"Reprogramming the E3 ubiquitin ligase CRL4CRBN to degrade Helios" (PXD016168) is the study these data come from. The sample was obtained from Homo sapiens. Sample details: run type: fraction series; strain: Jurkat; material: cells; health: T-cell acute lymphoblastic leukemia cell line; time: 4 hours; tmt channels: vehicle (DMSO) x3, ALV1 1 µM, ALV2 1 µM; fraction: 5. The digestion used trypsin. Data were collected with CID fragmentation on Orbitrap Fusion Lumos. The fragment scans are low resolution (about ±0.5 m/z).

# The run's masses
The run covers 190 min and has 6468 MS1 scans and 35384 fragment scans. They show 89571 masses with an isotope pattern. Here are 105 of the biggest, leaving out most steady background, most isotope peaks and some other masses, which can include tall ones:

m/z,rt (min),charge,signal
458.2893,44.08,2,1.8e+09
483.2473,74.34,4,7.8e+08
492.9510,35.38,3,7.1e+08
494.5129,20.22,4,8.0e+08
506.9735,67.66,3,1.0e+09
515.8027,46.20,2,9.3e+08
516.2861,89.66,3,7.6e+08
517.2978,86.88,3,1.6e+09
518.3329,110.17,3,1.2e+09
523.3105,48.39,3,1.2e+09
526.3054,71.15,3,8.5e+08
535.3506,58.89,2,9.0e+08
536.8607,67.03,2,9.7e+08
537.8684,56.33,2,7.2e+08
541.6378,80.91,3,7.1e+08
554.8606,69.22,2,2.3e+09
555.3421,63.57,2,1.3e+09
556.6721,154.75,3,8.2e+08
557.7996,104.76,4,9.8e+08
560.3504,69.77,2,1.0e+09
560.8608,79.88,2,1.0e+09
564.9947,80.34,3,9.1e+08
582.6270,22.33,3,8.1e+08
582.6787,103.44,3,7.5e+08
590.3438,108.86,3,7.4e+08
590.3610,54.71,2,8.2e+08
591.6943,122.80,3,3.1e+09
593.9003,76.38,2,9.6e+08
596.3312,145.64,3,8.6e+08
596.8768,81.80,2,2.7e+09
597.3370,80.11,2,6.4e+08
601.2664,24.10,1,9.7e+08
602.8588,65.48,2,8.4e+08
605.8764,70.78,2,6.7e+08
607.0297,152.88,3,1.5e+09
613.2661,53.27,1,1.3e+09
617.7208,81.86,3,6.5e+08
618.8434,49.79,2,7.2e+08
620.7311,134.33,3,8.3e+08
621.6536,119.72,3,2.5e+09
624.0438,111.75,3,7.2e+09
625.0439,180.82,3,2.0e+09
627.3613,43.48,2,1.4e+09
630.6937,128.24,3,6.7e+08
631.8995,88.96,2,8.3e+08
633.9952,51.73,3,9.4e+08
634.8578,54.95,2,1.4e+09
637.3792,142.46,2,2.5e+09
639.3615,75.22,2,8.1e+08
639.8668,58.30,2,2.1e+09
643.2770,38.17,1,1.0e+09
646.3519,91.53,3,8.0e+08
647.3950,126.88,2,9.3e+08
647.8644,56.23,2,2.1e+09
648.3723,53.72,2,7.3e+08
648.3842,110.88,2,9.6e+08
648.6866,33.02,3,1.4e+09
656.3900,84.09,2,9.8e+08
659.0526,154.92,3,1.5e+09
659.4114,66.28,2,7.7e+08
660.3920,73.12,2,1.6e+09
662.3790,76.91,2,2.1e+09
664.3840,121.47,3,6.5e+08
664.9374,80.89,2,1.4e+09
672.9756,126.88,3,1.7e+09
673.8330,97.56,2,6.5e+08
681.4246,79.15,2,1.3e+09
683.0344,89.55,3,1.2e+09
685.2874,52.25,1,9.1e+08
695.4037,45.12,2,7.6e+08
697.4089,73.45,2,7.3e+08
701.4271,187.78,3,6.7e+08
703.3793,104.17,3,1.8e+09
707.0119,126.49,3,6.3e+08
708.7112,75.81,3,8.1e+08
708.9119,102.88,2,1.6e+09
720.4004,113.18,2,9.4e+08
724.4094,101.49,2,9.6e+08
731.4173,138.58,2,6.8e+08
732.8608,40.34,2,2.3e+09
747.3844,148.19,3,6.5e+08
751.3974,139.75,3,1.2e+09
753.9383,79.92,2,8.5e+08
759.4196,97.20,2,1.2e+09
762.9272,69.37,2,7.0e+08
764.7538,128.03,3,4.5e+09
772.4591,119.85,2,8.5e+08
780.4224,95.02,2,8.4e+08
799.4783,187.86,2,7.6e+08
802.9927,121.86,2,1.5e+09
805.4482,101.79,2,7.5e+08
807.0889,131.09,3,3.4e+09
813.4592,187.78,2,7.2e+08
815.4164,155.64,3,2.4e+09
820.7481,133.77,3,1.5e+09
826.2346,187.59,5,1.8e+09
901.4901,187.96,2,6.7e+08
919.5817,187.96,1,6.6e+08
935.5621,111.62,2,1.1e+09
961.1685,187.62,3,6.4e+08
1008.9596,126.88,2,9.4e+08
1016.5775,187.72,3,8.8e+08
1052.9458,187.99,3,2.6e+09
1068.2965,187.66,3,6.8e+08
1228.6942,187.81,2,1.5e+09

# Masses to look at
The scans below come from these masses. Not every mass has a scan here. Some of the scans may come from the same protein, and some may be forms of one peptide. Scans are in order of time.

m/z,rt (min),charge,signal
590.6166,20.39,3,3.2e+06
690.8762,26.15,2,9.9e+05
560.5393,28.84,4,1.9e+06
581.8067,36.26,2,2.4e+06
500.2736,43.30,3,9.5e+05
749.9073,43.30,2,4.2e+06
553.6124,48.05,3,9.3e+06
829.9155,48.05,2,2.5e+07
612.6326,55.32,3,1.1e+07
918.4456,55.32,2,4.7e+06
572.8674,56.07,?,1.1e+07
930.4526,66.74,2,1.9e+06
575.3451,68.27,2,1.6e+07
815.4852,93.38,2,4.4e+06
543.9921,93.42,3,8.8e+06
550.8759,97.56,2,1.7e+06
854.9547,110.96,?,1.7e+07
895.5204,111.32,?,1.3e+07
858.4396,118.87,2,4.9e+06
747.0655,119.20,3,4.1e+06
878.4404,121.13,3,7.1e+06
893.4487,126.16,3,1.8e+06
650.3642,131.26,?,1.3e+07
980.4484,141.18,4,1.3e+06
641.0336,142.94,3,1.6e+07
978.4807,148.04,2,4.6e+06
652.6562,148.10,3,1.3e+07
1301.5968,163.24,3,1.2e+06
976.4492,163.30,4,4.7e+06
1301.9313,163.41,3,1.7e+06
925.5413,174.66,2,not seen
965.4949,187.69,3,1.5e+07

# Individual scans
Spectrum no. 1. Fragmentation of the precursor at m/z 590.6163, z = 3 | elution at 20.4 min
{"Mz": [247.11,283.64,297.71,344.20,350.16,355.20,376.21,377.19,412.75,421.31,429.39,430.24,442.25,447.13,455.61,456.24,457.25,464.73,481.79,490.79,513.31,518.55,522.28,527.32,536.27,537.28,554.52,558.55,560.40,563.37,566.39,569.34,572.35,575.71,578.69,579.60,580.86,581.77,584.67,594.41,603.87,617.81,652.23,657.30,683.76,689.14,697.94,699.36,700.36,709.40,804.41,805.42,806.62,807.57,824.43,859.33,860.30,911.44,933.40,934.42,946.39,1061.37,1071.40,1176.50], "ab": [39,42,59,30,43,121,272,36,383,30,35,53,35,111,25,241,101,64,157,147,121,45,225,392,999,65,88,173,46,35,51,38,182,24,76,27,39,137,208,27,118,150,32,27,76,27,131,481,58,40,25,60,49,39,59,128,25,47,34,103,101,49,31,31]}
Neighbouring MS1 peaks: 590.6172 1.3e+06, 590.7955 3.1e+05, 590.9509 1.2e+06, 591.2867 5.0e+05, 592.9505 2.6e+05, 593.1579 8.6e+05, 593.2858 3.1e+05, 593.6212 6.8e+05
Match: (+229.16)-NLHDDSC(+57.02)YC(+57.02)K(+229.16) (confidence 99%)
Peak assignments: 376.21 is y1; 536.27 is y2; 699.36 is y3; 350.16 is y3++; 859.33 is y4; 430.24 is y4++; 946.39 is y5; 1061.37 is y6; 1176.50 is y7; 657.30 is y8++; 344.20 is b1; 594.41 is b3; 297.71 is b3++; 709.40 is b4; 355.20 is b4++; 824.43 is b5; 412.75 is b5++; 911.44 is b6; 456.24 is b6++; 1071.40 is b7; 617.81 is b8++; 697.94 is b9++; 522.28 is y6-H2O++; 447.13 is b6-H2O++; 527.32 is b7-H2O++; 566.39 is a3; 584.67 is prec-H2O+++; 377.19 is y1 M+1; 537.28 is y2 M+1; 700.36 is y3 M+1; 860.30 is y4 M+1

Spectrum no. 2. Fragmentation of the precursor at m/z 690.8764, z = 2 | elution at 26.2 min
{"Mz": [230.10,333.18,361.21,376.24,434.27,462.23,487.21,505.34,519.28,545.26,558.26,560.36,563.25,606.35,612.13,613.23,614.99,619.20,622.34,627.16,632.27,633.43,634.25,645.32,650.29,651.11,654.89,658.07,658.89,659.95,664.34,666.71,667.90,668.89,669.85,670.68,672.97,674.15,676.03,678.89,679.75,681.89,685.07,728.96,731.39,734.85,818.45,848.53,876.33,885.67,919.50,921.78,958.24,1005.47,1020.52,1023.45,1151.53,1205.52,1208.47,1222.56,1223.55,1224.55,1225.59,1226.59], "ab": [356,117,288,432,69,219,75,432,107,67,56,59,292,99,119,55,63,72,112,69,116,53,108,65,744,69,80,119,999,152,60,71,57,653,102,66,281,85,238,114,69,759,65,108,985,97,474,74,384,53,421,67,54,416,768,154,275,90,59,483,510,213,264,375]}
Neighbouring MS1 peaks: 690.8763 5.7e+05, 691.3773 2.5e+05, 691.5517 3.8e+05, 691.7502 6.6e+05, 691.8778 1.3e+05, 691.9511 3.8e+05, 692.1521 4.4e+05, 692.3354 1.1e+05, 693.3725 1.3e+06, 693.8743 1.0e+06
Match: (+229.16)-MTTSPEEK(+229.16) (confidence 99%)
Peak assignments: 376.24 is y1; 505.34 is y2; 634.25 is y3; 731.39 is y4; 818.45 is y5; 919.50 is y6; 1020.52 is y7; 361.21 is b1; 462.23 is b2; 563.25 is b3; 650.29 is b4; 876.33 is b6; 1005.47 is b7; 487.21 is y2-H2O; 545.26 is b3-H2O; 632.27 is b4-H2O; 333.18 is a1; 434.27 is a2; 622.34 is a4; 681.89 is prec-H2O++; 633.43 is b4-H2O M+1; 651.11 is b4 M+1

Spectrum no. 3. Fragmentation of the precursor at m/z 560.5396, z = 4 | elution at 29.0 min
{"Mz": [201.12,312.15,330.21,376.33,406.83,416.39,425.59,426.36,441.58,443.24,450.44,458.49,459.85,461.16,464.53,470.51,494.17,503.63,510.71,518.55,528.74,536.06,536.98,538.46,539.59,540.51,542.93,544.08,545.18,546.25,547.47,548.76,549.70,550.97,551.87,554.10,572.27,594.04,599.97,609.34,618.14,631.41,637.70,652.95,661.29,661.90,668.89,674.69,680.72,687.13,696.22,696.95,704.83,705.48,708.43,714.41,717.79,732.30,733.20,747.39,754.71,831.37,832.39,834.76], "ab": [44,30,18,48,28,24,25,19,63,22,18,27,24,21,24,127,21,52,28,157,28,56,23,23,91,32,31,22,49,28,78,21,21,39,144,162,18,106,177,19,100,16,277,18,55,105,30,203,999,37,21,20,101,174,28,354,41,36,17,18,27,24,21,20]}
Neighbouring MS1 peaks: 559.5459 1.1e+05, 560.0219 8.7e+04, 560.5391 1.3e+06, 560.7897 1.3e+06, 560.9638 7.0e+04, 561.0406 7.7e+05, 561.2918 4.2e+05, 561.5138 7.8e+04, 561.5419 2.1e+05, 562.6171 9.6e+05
Match: VTELEC(+57.02)VSSQANAVHTHK(+229.16) (confidence 99%)
Peak assignments: 518.55 is y7++; 618.14 is y9++; 704.83 is y11++; 470.51 is y11+++; 599.97 is y14+++; 637.70 is y15+++; 680.72 is y16+++; 201.12 is b2; 330.21 is b3; 443.24 is b4; 572.27 is b5; 732.30 is b6; 831.37 is b7; 312.15 is b3-H2O; 554.10 is y8++ or b5-H2O; 714.41 is y17+++ or b6-H2O; 733.20 is b6 M+1

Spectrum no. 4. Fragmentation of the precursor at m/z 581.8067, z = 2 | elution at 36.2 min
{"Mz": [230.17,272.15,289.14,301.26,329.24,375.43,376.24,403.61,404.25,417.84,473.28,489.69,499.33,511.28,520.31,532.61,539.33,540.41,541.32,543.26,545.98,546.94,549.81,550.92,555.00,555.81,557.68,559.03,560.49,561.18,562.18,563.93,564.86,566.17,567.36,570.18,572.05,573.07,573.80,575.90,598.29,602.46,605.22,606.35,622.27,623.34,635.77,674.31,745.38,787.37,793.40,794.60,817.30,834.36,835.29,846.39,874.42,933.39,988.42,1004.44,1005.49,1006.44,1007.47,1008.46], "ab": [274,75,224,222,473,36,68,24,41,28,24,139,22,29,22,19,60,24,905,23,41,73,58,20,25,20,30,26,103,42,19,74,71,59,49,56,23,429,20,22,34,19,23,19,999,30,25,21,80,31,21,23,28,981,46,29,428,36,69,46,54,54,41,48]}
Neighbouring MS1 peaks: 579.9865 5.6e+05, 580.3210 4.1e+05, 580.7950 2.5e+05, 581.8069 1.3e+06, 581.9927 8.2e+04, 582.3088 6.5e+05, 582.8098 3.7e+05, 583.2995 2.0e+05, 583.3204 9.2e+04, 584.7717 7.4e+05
Match: (+229.16)-VPDGFENR (confidence 99%)
Peak assignments: 289.14 is y2; 622.27 is y5; 834.36 is y7; 329.24 is b1; 541.32 is b3; 598.29 is b4; 745.38 is b5; 874.42 is b6; 988.42 is b7; 272.15 is y2-NH3; 605.22 is y5-NH3; 817.30 is y7-NH3; 301.26 is a1; 846.39 is a6; 573.07 is prec-H2O++; 623.34 is y5 M+1; 835.29 is y7 M+1

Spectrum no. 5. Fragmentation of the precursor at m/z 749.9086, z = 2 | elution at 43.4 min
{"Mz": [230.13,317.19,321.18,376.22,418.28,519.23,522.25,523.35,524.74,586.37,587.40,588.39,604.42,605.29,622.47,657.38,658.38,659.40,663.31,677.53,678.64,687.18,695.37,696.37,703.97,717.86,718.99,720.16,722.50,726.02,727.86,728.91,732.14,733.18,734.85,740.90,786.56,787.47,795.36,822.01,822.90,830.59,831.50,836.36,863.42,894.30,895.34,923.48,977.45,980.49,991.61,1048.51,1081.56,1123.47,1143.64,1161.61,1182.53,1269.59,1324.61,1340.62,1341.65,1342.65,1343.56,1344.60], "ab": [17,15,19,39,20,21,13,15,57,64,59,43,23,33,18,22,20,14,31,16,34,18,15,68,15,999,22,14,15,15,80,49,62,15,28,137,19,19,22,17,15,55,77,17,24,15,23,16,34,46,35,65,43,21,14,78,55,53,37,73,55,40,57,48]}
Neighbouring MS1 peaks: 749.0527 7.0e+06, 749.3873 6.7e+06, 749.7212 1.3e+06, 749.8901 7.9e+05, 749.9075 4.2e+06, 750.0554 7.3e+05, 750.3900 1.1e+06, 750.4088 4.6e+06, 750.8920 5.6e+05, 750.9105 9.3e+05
Match: (+229.16)-STTGSSLNAIYR (confidence 99%)
Peak assignments: 522.25 is y4; 980.49 is y9; 1081.56 is y10; 1182.53 is y11; 519.23 is b3; 663.31 is b5; 863.42 is b7; 977.45 is b8; 1048.51 is b9; 1161.61 is b10; 1324.61 is b11; 1143.64 is b10-H2O; 740.90 is prec-H2O++

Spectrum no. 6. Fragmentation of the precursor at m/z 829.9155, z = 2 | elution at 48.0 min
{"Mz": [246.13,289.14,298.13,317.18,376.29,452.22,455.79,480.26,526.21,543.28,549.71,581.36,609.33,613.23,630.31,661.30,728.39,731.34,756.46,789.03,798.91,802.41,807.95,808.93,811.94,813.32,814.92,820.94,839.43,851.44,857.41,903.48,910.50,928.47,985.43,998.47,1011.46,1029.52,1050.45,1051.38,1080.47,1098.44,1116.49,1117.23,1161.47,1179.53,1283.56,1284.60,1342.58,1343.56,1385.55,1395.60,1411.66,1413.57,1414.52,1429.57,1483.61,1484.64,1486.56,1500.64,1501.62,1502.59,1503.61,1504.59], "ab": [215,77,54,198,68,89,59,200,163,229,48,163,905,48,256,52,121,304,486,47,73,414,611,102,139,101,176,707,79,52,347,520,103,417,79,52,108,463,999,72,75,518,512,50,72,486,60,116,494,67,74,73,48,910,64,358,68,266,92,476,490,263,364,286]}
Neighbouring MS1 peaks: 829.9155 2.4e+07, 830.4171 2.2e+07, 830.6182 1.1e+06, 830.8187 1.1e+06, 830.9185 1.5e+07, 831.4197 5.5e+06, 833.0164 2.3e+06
Match: (+229.16)-SYEFTATSPAEAR (confidence 99%)
Peak assignments: 246.13 is y2; 543.28 is y5; 630.31 is y6; 731.34 is y7; 802.41 is y8; 903.48 is y9; 1050.45 is y10; 1179.53 is y11; 1342.58 is y12; 317.18 is b1; 480.26 is b2; 609.33 is b3; 756.46 is b4; 857.41 is b5; 928.47 is b6; 1029.52 is b7; 1116.49 is b8; 1284.60 is b10; 1413.57 is b11; 1484.64 is b12; 613.23 is y6-NH3; 1161.47 is y11-H2O; 839.43 is b5-H2O; 910.50 is b6-H2O; 1011.46 is b7-H2O; 1098.44 is b8-H2O; 1395.60 is b11-H2O; 289.14 is a1; 452.22 is a2; 581.36 is a3; 728.39 is a4; 526.21 is y5-NH3 or y10++; 820.94 is prec-H2O++; 1051.38 is y10 M+1; 1343.56 is y12 M+1; 1414.52 is b11 M+1

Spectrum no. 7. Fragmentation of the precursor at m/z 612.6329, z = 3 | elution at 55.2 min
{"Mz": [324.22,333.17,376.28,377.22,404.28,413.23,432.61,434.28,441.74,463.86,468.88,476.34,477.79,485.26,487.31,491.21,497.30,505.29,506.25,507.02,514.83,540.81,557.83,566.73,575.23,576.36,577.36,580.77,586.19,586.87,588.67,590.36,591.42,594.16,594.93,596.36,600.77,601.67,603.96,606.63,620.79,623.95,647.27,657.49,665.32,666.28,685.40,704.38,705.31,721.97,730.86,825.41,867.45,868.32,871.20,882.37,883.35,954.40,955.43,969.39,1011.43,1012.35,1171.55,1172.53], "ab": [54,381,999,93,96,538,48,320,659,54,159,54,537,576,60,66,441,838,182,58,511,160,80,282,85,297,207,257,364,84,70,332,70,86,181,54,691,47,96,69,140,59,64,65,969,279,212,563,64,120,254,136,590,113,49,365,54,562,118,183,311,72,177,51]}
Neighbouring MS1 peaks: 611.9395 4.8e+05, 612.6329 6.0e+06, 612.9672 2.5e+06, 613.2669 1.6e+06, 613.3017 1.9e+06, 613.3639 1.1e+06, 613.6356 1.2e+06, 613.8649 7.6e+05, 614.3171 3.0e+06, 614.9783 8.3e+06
Match: (+229.16)-NFVNYSGC(+57.02)C(+57.02)EK(+229.16) (confidence 99%)
Peak assignments: 376.28 is y1; 505.29 is y2; 665.32 is y3; 333.17 is y3++; 825.41 is y4; 413.23 is y4++; 882.37 is y5; 441.74 is y5++; 969.39 is y6; 485.26 is y6++; 566.73 is y7++; 623.95 is y8++; 491.21 is b2; 590.36 is b3; 704.38 is b4; 867.45 is b5; 434.28 is b5++; 954.40 is b6; 477.79 is b6++; 1011.43 is b7; 1171.55 is b8; 586.19 is b8++; 730.86 is b10++; 487.31 is y2-H2O; 647.27 is y3-H2O; 476.34 is y6-H2O++; 557.83 is y7-H2O++; 468.88 is b6-H2O++; 497.30 is b7-H2O++; 657.49 is b9-H2O++; 721.97 is b10-H2O++; 606.63 is prec-H2O+++; 377.22 is y1 M+1; 591.42 is b3 M+1; 705.31 is b4 M+1; 868.32 is b5 M+1; 883.35 is y5 M+1; 955.43 is b6 M+1; 1012.35 is b7 M+1; 1172.53 is b8 M+1

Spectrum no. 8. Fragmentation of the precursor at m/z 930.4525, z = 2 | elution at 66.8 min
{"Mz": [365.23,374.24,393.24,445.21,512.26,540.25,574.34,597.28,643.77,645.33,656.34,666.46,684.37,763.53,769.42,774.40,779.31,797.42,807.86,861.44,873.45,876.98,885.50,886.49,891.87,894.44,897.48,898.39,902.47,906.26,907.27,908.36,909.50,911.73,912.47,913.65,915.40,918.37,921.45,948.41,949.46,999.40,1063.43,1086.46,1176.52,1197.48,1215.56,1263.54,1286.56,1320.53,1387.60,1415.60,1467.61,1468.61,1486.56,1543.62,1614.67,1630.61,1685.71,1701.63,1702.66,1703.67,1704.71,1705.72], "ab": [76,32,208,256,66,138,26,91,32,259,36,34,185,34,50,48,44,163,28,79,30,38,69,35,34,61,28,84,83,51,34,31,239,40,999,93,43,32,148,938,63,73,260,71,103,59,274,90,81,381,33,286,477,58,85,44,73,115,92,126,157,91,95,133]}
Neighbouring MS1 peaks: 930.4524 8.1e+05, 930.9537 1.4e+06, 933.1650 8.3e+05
Match: (+229.16)-YFGSIDSSEAEAGAAR (confidence 99%)
Peak assignments: 374.24 is y4; 445.21 is y5; 574.34 is y6; 645.33 is y7; 774.40 is y8; 861.44 is y9; 948.41 is y10; 1063.43 is y11; 1176.52 is y12; 1263.54 is y13; 1320.53 is y14; 1467.61 is y15; 393.24 is b1; 540.25 is b2; 597.28 is b3; 684.37 is b4; 797.42 is b5; 912.47 is b6; 999.40 is b7; 1086.46 is b8; 1215.56 is b9; 1286.56 is b10; 1415.60 is b11; 1486.56 is b12; 1543.62 is b13; 1614.67 is b14; 1685.71 is b15; 666.46 is b4-H2O; 779.31 is b5-H2O; 894.44 is b6-H2O; 1197.48 is b9-H2O; 365.23 is a1; 512.26 is a2; 656.34 is a4; 769.42 is a5; 1387.60 is a11; 921.45 is prec-H2O++; 913.65 is b6 M+1; 949.46 is y10 M+1

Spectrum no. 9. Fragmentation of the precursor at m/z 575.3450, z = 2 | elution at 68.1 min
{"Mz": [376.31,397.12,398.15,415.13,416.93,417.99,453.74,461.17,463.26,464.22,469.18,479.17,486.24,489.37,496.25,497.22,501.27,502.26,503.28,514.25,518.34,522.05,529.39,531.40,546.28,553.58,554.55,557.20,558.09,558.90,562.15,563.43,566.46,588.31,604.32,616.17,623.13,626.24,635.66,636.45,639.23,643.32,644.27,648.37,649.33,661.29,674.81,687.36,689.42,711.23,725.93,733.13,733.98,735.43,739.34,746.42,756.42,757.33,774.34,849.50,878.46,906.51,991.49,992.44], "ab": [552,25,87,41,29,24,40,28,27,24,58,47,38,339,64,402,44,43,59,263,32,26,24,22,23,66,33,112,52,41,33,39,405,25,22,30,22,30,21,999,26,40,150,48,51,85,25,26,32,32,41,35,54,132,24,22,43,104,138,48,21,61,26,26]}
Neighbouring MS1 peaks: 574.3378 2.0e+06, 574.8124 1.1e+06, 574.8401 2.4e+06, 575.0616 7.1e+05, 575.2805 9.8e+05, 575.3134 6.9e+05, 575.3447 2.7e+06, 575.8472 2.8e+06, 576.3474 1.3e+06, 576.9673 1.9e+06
Match: unidentified

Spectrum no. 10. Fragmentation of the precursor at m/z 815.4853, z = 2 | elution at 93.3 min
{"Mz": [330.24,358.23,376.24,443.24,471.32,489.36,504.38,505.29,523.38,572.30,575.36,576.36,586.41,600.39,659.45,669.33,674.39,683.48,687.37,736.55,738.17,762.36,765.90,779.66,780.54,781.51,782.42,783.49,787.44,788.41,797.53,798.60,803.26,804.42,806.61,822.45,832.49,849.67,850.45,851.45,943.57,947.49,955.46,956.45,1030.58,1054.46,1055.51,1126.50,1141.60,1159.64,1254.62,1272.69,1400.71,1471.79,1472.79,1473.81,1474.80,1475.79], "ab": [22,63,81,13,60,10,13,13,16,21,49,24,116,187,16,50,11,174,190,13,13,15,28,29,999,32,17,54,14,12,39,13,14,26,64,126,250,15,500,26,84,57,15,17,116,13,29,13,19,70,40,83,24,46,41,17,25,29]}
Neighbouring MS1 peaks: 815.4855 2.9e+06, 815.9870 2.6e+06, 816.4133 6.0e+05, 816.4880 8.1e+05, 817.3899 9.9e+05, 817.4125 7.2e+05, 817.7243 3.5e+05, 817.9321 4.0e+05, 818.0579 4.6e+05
Match: (+229.16)-QLESYPPPLK(+229.16) (confidence 99%)
Peak assignments: 376.24 is y1; 489.36 is y2; 586.41 is y3; 683.48 is y4; 780.54 is y5; 943.57 is y6; 1030.58 is y7; 1159.64 is y8; 1272.69 is y9; 600.39 is b3; 687.37 is b4; 850.45 is b5; 947.49 is b6; 669.33 is b4-H2O; 832.49 is b5-H2O; 330.24 is a1; 572.30 is a3; 822.45 is a5; 806.61 is prec-H2O++; 781.51 is y5 M+1; 851.45 is b5 M+1

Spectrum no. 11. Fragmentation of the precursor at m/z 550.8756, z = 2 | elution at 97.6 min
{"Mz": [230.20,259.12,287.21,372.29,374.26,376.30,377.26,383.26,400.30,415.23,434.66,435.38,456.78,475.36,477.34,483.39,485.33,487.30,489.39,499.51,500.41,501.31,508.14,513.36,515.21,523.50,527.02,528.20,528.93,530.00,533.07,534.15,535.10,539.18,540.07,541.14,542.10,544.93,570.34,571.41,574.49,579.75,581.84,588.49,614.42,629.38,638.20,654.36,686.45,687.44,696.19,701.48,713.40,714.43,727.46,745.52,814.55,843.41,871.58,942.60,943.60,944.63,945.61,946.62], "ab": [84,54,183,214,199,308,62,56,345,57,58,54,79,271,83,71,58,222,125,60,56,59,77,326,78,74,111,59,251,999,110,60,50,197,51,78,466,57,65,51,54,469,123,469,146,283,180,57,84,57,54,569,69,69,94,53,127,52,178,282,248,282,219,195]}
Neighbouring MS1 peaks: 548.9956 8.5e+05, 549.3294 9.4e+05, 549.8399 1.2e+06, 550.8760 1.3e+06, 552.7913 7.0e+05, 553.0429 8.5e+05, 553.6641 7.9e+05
Match: no reliable match

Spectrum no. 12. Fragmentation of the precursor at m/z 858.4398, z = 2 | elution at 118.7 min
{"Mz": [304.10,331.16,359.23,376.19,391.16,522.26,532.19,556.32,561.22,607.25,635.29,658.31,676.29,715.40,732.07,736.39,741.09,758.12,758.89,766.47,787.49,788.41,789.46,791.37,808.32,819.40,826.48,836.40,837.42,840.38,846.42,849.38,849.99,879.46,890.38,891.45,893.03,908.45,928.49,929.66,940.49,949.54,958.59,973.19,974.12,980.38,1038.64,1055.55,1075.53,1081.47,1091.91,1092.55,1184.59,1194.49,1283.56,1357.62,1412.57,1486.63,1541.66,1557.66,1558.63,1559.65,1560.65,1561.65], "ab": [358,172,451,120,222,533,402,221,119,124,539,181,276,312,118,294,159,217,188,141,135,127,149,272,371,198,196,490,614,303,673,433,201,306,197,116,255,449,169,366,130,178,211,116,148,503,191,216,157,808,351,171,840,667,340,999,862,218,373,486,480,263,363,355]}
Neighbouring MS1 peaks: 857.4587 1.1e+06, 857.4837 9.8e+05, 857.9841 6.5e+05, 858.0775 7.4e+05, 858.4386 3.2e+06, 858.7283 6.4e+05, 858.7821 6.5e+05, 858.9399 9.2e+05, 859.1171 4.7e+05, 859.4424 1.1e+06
Match: (+229.16)-EYLTTAFEVEER (confidence 99%)
Peak assignments: 304.10 is y2; 532.19 is y4; 808.32 is y6; 879.46 is y7; 980.38 is y8; 1081.47 is y9; 1194.49 is y10; 1357.62 is y11; 359.23 is b1; 522.26 is b2; 635.29 is b3; 736.39 is b4; 837.42 is b5; 908.45 is b6; 1055.55 is b7; 1184.59 is b8; 1283.56 is b9; 1412.57 is b10; 1541.66 is b11; 791.37 is y6-NH3; 819.40 is b5-H2O; 890.38 is b6-H2O; 331.16 is a1; 607.25 is a3; 849.38 is prec-H2O++; 891.45 is b6-H2O M+1

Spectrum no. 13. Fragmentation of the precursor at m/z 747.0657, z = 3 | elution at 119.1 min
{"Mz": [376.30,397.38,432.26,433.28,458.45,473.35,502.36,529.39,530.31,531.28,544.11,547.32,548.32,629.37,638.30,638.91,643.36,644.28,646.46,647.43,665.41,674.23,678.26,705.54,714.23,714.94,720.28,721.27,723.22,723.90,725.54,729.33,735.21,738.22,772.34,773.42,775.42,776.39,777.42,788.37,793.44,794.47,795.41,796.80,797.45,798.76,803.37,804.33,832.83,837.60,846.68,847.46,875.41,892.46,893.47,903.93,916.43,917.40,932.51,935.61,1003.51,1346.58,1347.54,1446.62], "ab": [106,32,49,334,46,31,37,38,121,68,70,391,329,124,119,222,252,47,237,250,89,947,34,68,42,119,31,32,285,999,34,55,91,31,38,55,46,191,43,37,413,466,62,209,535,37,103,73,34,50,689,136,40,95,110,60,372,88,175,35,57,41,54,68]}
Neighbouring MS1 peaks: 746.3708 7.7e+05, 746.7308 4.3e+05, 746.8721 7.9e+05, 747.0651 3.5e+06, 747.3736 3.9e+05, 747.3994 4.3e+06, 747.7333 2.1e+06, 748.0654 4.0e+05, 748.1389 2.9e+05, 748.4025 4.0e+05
Match: (+229.16)-DQAVC(+57.02)ISTN(+0.98)GAVFVNGK(+229.16) (confidence 95%)
Peak assignments: 376.30 is y1; 433.28 is y2; 547.32 is y3; 646.46 is y4; 793.44 is y5; 397.38 is y5++; 892.46 is y6; 473.35 is b2; 643.36 is b4; 803.37 is b5; 916.43 is b6; 1003.51 is b7; 638.91 is b10++; 1347.54 is b11; 674.23 is b11++; 1446.62 is b12; 723.90 is b12++; 797.45 is b13++; 846.68 is b14++; 903.93 is b15++; 932.51 is b16++; 529.39 is y3-H2O; 530.31 is y3-NH3; 629.37 is y4-NH3; 776.39 is y5-NH3; 665.41 is b11-H2O++; 714.94 is b12-H2O++; 788.37 is b13-H2O++; 644.28 is b4 M+1; 777.42 is y5-NH3 M+1; 917.40 is b6 M+1

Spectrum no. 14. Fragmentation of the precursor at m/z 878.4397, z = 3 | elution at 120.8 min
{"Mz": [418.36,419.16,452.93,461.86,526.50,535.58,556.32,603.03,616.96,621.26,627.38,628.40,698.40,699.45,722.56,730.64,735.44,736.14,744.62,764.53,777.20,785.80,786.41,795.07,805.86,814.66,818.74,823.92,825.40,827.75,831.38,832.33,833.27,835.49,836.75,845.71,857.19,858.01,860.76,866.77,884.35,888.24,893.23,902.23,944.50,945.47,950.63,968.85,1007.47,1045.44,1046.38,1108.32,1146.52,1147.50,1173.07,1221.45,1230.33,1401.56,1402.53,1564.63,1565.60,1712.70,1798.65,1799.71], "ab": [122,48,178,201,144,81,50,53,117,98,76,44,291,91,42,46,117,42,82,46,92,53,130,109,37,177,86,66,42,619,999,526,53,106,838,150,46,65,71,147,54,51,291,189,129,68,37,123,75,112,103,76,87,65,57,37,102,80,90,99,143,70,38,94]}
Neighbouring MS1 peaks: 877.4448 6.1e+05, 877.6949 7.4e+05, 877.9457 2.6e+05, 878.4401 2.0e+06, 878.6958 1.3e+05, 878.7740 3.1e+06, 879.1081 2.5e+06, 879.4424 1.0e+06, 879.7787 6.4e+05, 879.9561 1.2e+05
Match: (+229.16)-VINAAHSFYN(-17.03)GTTTLPISDEDR (confidence 70%)
Peak assignments: 621.26 is y5; 831.38 is y7; 944.50 is y8; 1045.44 is y9; 1146.52 is y10; 1401.56 is y13; 1564.63 is y14; 1798.65 is y16; 968.85 is y17++; 556.32 is b3; 627.38 is b4; 698.40 is b5; 835.49 is b6; 418.36 is b6++; 461.86 is b7++; 535.58 is b8++; 616.96 is b9++; 744.62 is b12++; 795.07 is b13++; 845.71 is b14++; 902.23 is b15++; 950.63 is b16++; 1108.32 is b19++; 1173.07 is b20++; 1230.33 is b21++; 452.93 is b7-H2O++; 735.44 is b12-H2O++; 785.80 is b13-H2O++; 836.75 is b14-H2O++; 893.23 is b15-H2O++; 699.45 is b5 M+1; 832.33 is y7 M+1; 945.47 is y8 M+1; 1147.50 is y10 M+1

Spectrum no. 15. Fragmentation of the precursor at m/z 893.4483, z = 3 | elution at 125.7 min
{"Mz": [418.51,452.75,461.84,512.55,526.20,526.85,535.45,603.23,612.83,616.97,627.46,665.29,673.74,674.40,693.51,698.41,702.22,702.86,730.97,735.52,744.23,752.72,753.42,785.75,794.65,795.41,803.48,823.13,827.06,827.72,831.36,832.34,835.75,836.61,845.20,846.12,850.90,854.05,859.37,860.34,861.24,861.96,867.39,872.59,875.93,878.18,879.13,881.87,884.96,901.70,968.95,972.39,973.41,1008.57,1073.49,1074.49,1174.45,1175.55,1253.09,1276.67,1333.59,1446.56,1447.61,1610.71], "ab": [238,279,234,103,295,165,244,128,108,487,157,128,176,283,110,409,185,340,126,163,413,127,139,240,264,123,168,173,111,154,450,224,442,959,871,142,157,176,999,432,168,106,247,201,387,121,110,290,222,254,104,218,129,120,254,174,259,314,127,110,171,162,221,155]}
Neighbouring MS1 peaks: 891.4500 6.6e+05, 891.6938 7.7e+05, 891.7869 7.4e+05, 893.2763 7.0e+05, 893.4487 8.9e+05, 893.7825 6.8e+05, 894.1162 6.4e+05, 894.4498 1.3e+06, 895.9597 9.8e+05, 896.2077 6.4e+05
Match: unidentified

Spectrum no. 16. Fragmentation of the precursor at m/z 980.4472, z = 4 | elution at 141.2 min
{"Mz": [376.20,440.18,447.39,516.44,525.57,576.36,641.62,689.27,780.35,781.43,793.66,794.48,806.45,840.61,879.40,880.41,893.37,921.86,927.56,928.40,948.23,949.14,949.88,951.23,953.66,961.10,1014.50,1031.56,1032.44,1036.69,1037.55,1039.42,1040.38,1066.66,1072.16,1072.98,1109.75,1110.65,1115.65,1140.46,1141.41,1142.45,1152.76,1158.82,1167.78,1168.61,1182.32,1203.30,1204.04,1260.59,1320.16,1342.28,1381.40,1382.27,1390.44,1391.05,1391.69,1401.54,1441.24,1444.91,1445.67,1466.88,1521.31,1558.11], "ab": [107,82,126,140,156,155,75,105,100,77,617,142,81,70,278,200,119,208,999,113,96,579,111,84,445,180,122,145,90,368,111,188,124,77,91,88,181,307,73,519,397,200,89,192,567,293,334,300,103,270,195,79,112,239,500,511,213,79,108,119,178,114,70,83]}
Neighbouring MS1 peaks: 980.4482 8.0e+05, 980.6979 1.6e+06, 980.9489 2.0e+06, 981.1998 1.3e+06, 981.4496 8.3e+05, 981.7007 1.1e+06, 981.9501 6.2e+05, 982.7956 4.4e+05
Match: (+229.16)-FNEC(+57.02)VC(+57.02)TPYNADFDGDEM(+15.99)NLHLPQTEEAK(+229.16) (confidence 99%)
Peak assignments: 376.20 is y1; 447.39 is y2; 576.36 is y3; 806.45 is y5; 1031.56 is y7; 516.44 is y7++; 641.62 is y9++; 1036.69 is y16++; 1167.78 is y18++; 1203.30 is y19++; 840.61 is y20+++; 1390.44 is y22++; 927.56 is y22+++; 961.10 is y23+++; 780.35 is b4; 879.40 is b5; 1039.42 is b6; 1140.46 is b7; 1444.91 is b22++; 1014.50 is y7-NH3 or y24+++; 880.41 is b5 M+1; 1032.44 is y7 M+1; 1040.38 is b6 M+1; 1141.41 is b7 M+1

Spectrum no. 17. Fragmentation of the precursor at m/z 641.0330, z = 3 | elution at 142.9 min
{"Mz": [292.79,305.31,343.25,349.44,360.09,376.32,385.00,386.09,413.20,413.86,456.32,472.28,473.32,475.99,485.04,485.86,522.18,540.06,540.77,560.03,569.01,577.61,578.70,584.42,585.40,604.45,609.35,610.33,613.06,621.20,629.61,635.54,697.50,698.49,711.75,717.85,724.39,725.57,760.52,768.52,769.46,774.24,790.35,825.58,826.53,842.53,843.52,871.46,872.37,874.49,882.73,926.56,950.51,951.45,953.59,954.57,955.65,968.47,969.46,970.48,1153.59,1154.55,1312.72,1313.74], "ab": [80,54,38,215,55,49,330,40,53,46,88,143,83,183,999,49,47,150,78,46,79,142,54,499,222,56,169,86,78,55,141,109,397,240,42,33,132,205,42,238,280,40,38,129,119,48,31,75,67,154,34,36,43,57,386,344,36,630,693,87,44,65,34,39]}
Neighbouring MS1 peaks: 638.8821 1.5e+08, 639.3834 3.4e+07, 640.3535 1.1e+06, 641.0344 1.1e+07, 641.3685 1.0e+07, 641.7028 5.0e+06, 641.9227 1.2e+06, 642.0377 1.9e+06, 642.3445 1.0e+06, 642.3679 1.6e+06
Match: (+229.16)-ILQLAGQPFDHSPIR (confidence 99%)
Peak assignments: 472.28 is y4; 609.35 is y5; 305.31 is y5++; 724.39 is y6; 871.46 is y7; 968.47 is y8; 485.04 is y8++; 1153.59 is y10; 577.61 is y10++; 613.06 is y11++; 343.25 is b1; 456.32 is b2; 584.42 is b3; 697.50 is b4; 349.44 is b4++; 768.52 is b5; 825.58 is b6; 953.59 is b7; 1312.72 is b10; 725.57 is b11++; 950.51 is y8-H2O; 951.45 is y8-NH3; 475.99 is y8-H2O++; 585.40 is b3 M+1; 610.33 is y5 M+1

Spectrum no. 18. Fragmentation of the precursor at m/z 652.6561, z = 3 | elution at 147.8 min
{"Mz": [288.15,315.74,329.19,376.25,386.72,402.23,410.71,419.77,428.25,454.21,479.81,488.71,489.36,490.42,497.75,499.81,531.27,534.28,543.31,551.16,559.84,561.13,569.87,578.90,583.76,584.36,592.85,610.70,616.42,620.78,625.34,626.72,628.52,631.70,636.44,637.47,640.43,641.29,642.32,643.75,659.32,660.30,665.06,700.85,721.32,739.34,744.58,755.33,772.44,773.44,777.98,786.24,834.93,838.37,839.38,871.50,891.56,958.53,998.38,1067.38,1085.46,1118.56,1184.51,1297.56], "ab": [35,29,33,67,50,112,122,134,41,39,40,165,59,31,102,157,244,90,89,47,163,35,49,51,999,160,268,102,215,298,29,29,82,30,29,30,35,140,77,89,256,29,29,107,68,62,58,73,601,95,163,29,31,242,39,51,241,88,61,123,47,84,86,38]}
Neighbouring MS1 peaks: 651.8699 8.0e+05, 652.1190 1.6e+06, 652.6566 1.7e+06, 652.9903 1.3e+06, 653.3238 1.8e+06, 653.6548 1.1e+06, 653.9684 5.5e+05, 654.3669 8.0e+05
Match: (+229.16)-DFC(+57.02)SVC(+57.02)SVLQENLR (confidence 99%)
Peak assignments: 288.15 is y2; 402.23 is y3; 531.27 is y4; 659.32 is y5; 772.44 is y6; 386.72 is y6++; 871.50 is y7; 958.53 is y8; 479.81 is y8++; 1118.56 is y9; 559.84 is y9++; 739.34 is b4; 838.37 is b5; 419.77 is b5++; 998.38 is b6; 499.81 is b6++; 1085.46 is b7; 543.31 is b7++; 1184.51 is b8; 592.85 is b8++; 1297.56 is b9; 777.98 is b11++; 834.93 is b12++; 891.56 is b13++; 641.29 is y5-H2O; 721.32 is b4-H2O; 534.28 is b7-H2O++; 583.76 is b8-H2O++; 640.43 is b9-H2O++; 660.30 is y5 M+1; 773.44 is y6 M+1; 839.38 is b5 M+1

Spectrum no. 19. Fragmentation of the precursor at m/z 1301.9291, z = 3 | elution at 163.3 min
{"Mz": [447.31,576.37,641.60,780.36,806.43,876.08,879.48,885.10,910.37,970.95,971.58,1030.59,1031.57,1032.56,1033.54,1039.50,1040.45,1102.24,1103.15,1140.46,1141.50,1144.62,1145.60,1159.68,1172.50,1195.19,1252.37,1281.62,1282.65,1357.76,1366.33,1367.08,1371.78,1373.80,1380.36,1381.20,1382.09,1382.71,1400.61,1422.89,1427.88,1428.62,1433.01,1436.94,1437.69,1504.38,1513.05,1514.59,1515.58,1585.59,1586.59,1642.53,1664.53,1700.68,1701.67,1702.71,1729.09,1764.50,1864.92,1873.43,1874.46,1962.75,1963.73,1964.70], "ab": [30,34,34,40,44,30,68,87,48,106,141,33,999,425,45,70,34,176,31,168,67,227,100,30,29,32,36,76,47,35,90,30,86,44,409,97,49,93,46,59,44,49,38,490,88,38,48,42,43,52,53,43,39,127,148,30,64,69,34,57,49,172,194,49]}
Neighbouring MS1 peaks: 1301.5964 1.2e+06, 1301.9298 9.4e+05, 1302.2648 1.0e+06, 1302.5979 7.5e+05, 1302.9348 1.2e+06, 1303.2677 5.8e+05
Match: (+229.16)-FNEC(+57.02)VC(+57.02)TPYNADFDGDEMNLHLPQTEEAK(+229.16) as its M+1 isotope (confidence 60%); or (+229.16)-FNEC(+57.02)VC(+57.02)TPYN(+0.98)ADFDGDEMNLHLPQTEEAK(+229.16) (confidence 35%)
A deamidated peptide is hard to tell from a heavier isotope of the unmodified one.
Peak assignments (first sequence): 447.31 is y2; 576.37 is y3; 806.43 is y5; 1031.57 is y7; 1144.62 is y8; 1281.62 is y9; 885.10 is y13++; 970.95 is y15++; 1102.24 is y17++; 1159.68 is y18++; 1195.19 is y19++; 780.36 is b4; 879.48 is b5; 1039.50 is b6; 1140.46 is b7; 1400.61 is b9; 1514.59 is b10; 1585.59 is b11; 1700.68 is b12; 1962.75 is b14; 1380.36 is b21++; 1436.94 is b22++; 1764.50 is b28++; 1032.56 is y7 M+1; 1040.45 is b6 M+1; 1141.50 is b7 M+1; 1145.60 is y8 M+1; 1282.65 is y9 M+1; 1515.58 is b10 M+1; 1586.59 is b11 M+1; 1701.67 is b12 M+1; 1963.73 is b14 M+1

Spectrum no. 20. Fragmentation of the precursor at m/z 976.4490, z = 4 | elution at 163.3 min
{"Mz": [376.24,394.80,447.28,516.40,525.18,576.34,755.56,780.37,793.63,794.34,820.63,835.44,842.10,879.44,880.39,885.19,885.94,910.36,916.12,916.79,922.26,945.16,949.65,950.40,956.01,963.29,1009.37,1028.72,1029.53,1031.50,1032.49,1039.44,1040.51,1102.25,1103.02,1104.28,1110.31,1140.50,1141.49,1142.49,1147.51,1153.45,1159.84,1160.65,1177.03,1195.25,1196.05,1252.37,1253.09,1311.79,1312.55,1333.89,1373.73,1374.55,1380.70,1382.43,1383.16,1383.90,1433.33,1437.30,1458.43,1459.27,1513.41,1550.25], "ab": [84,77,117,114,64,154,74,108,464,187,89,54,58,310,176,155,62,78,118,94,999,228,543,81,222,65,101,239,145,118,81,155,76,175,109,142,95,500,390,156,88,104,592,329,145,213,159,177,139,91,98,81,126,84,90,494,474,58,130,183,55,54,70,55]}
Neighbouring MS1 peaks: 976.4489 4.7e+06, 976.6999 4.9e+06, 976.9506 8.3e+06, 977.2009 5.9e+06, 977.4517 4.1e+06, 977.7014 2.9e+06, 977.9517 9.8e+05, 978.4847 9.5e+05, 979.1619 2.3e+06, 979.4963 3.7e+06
Relative to scan 16, this peptide measures about 15.99 Da lighter. The peaks in common include scan 16's b5, b6, b7, y1, y2, y3, y7 and y7++. Shifted by that mass, divided by the ion's charge: that scan's y16++ to 1028.72, y18++ to 1159.84, y19++ to 1195.25, y20+++ to 835.44, y22++ to 1382.43.
Match: (+229.16)-FNEC(+57.02)VC(+57.02)TPYNADFDGDEMNLHLPQTEEAK(+229.16) (confidence 99%)
Peak assignments: 376.24 is y1; 447.28 is y2; 576.34 is y3; 1031.50 is y7; 516.40 is y7++; 820.63 is y12++; 885.19 is y13++; 1028.72 is y16++; 1102.25 is y17++; 1159.84 is y18++; 1195.25 is y19++; 1252.37 is y20++; 835.44 is y20+++; 1333.89 is y21++; 1382.43 is y22++; 922.26 is y22+++; 780.37 is b4; 879.44 is b5; 1039.44 is b6; 1140.50 is b7; 793.63 is b11++; 1311.79 is b20++; 880.39 is b5 M+1; 1032.49 is y7 M+1; 1040.51 is b6 M+1; 1141.49 is b7 M+1

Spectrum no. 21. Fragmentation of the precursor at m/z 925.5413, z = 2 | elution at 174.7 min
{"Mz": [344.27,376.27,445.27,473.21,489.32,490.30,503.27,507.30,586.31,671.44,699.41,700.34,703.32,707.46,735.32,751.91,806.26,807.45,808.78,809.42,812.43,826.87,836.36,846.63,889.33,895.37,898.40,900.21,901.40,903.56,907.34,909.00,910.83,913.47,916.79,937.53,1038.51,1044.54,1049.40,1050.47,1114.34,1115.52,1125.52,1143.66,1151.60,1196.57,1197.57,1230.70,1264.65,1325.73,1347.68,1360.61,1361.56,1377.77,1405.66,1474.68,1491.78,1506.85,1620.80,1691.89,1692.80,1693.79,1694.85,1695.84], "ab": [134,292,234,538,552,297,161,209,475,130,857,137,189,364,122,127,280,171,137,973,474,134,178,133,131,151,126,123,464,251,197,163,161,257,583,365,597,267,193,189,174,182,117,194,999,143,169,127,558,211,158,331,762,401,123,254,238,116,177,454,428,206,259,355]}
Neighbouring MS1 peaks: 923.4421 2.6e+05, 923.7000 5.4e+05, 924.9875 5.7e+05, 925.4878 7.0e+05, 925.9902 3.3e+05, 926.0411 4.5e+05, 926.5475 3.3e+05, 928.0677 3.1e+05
Match: (+229.16)-NELILTTESIMK(+229.16) (confidence 99%)
Peak assignments: 376.27 is y1; 507.30 is y2; 707.46 is y4; 836.36 is y5; 937.53 is y6; 1038.51 is y7; 1151.60 is y8; 1264.65 is y9; 1377.77 is y10; 1506.85 is y11; 344.27 is b1; 473.21 is b2; 586.31 is b3; 699.41 is b4; 812.43 is b5; 913.47 is b6; 1143.66 is b8; 1230.70 is b9; 1474.68 is b11; 489.32 is y2-H2O; 1125.52 is b8-H2O; 1325.73 is b10-H2O; 445.27 is a2; 671.44 is a4; 916.79 is prec-H2O++; 700.34 is b4 M+1

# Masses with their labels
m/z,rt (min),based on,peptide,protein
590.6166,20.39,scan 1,(+229.16)-NLHDDSC(+57.02)YC(+57.02)K(+229.16),OSBPL3
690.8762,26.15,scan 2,(+229.16)-MTTSPEEK(+229.16),GMPS
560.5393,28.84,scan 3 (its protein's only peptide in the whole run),VTELEC(+57.02)VSSQANAVHTHK(+229.16),HOMER1 (rests on one peptide)
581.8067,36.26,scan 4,(+229.16)-VPDGFENR,POLR3A
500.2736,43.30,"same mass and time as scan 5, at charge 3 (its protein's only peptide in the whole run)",(+229.16)-STTGSSLNAIYR,FECH (rests on one peptide)
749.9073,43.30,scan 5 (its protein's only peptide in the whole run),(+229.16)-STTGSSLNAIYR,FECH (rests on one peptide)
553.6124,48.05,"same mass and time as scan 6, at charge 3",(+229.16)-SYEFTATSPAEAR,SKAP1
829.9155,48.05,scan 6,(+229.16)-SYEFTATSPAEAR,SKAP1
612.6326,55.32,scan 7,(+229.16)-NFVNYSGC(+57.02)C(+57.02)EK(+229.16),RNF34
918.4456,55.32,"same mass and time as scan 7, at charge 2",(+229.16)-NFVNYSGC(+57.02)C(+57.02)EK(+229.16),RNF34
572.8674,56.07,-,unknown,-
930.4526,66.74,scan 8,(+229.16)-YFGSIDSSEAEAGAAR,PER1
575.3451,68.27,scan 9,unknown,-
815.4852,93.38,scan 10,(+229.16)-QLESYPPPLK(+229.16),ASB6
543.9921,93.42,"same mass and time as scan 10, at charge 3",(+229.16)-QLESYPPPLK(+229.16),ASB6
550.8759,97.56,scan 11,unknown,-
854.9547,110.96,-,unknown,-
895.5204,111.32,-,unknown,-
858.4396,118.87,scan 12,(+229.16)-EYLTTAFEVEER,SKAP1
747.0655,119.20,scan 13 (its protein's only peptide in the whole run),(+229.16)-DQAVC(+57.02)ISTN(+0.98)GAVFVNGK(+229.16),CRLF3 (rests on one peptide)
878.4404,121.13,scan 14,(+229.16)-VINAAHSFYN(-17.03)GTTTLPISDEDR (uncertain),"GMPS, if the peptide is right"
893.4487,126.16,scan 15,unknown,-
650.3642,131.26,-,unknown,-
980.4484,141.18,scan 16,(+229.16)-FNEC(+57.02)VC(+57.02)TPYNADFDGDEM(+15.99)NLHLPQTEEAK(+229.16),POLR3A
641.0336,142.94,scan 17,(+229.16)-ILQLAGQPFDHSPIR,PER1
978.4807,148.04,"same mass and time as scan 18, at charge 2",(+229.16)-DFC(+57.02)SVC(+57.02)SVLQENLR,RNF34
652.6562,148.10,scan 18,(+229.16)-DFC(+57.02)SVC(+57.02)SVLQENLR,RNF34
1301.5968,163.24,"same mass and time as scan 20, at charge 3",(+229.16)-FNEC(+57.02)VC(+57.02)TPYNADFDGDEMNLHLPQTEEAK(+229.16),POLR3A
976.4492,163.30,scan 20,(+229.16)-FNEC(+57.02)VC(+57.02)TPYNADFDGDEMNLHLPQTEEAK(+229.16),POLR3A
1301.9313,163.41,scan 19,(+229.16)-FNEC(+57.02)VC(+57.02)TPYNADFDGDEMNLHLPQTEEAK(+229.16) as its M+1 isotope (uncertain),POLR3A
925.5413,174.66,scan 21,(+229.16)-NELILTTESIMK(+229.16),POLR3A
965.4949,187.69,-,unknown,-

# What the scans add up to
- Scans 4, 16, 19, 20 and 21: 3 peptides of DNA-directed RNA polymerase III subunit RPC1 (POLR3A, O14802). These scans cover residues 488-516, 809-816 and 943-954 of its 1390 residues.
- Scans 6 and 12: 2 peptides of Src kinase-associated phosphoprotein 1 (SKAP1, Q86WV1). These scans cover residues 187-199 and 348-359 of its 359 residues.
- Scans 7 and 18: 2 peptides of E3 ubiquitin-protein ligase RNF34 (RNF34, Q969K3). These scans cover residues 84-97 and 279-289 of its 372 residues.
- Scans 8 and 17: 2 peptides of Period circadian protein homolog 1 (PER1, O15534). These scans cover residues 412-426 and 1097-1112 of its 1290 residues.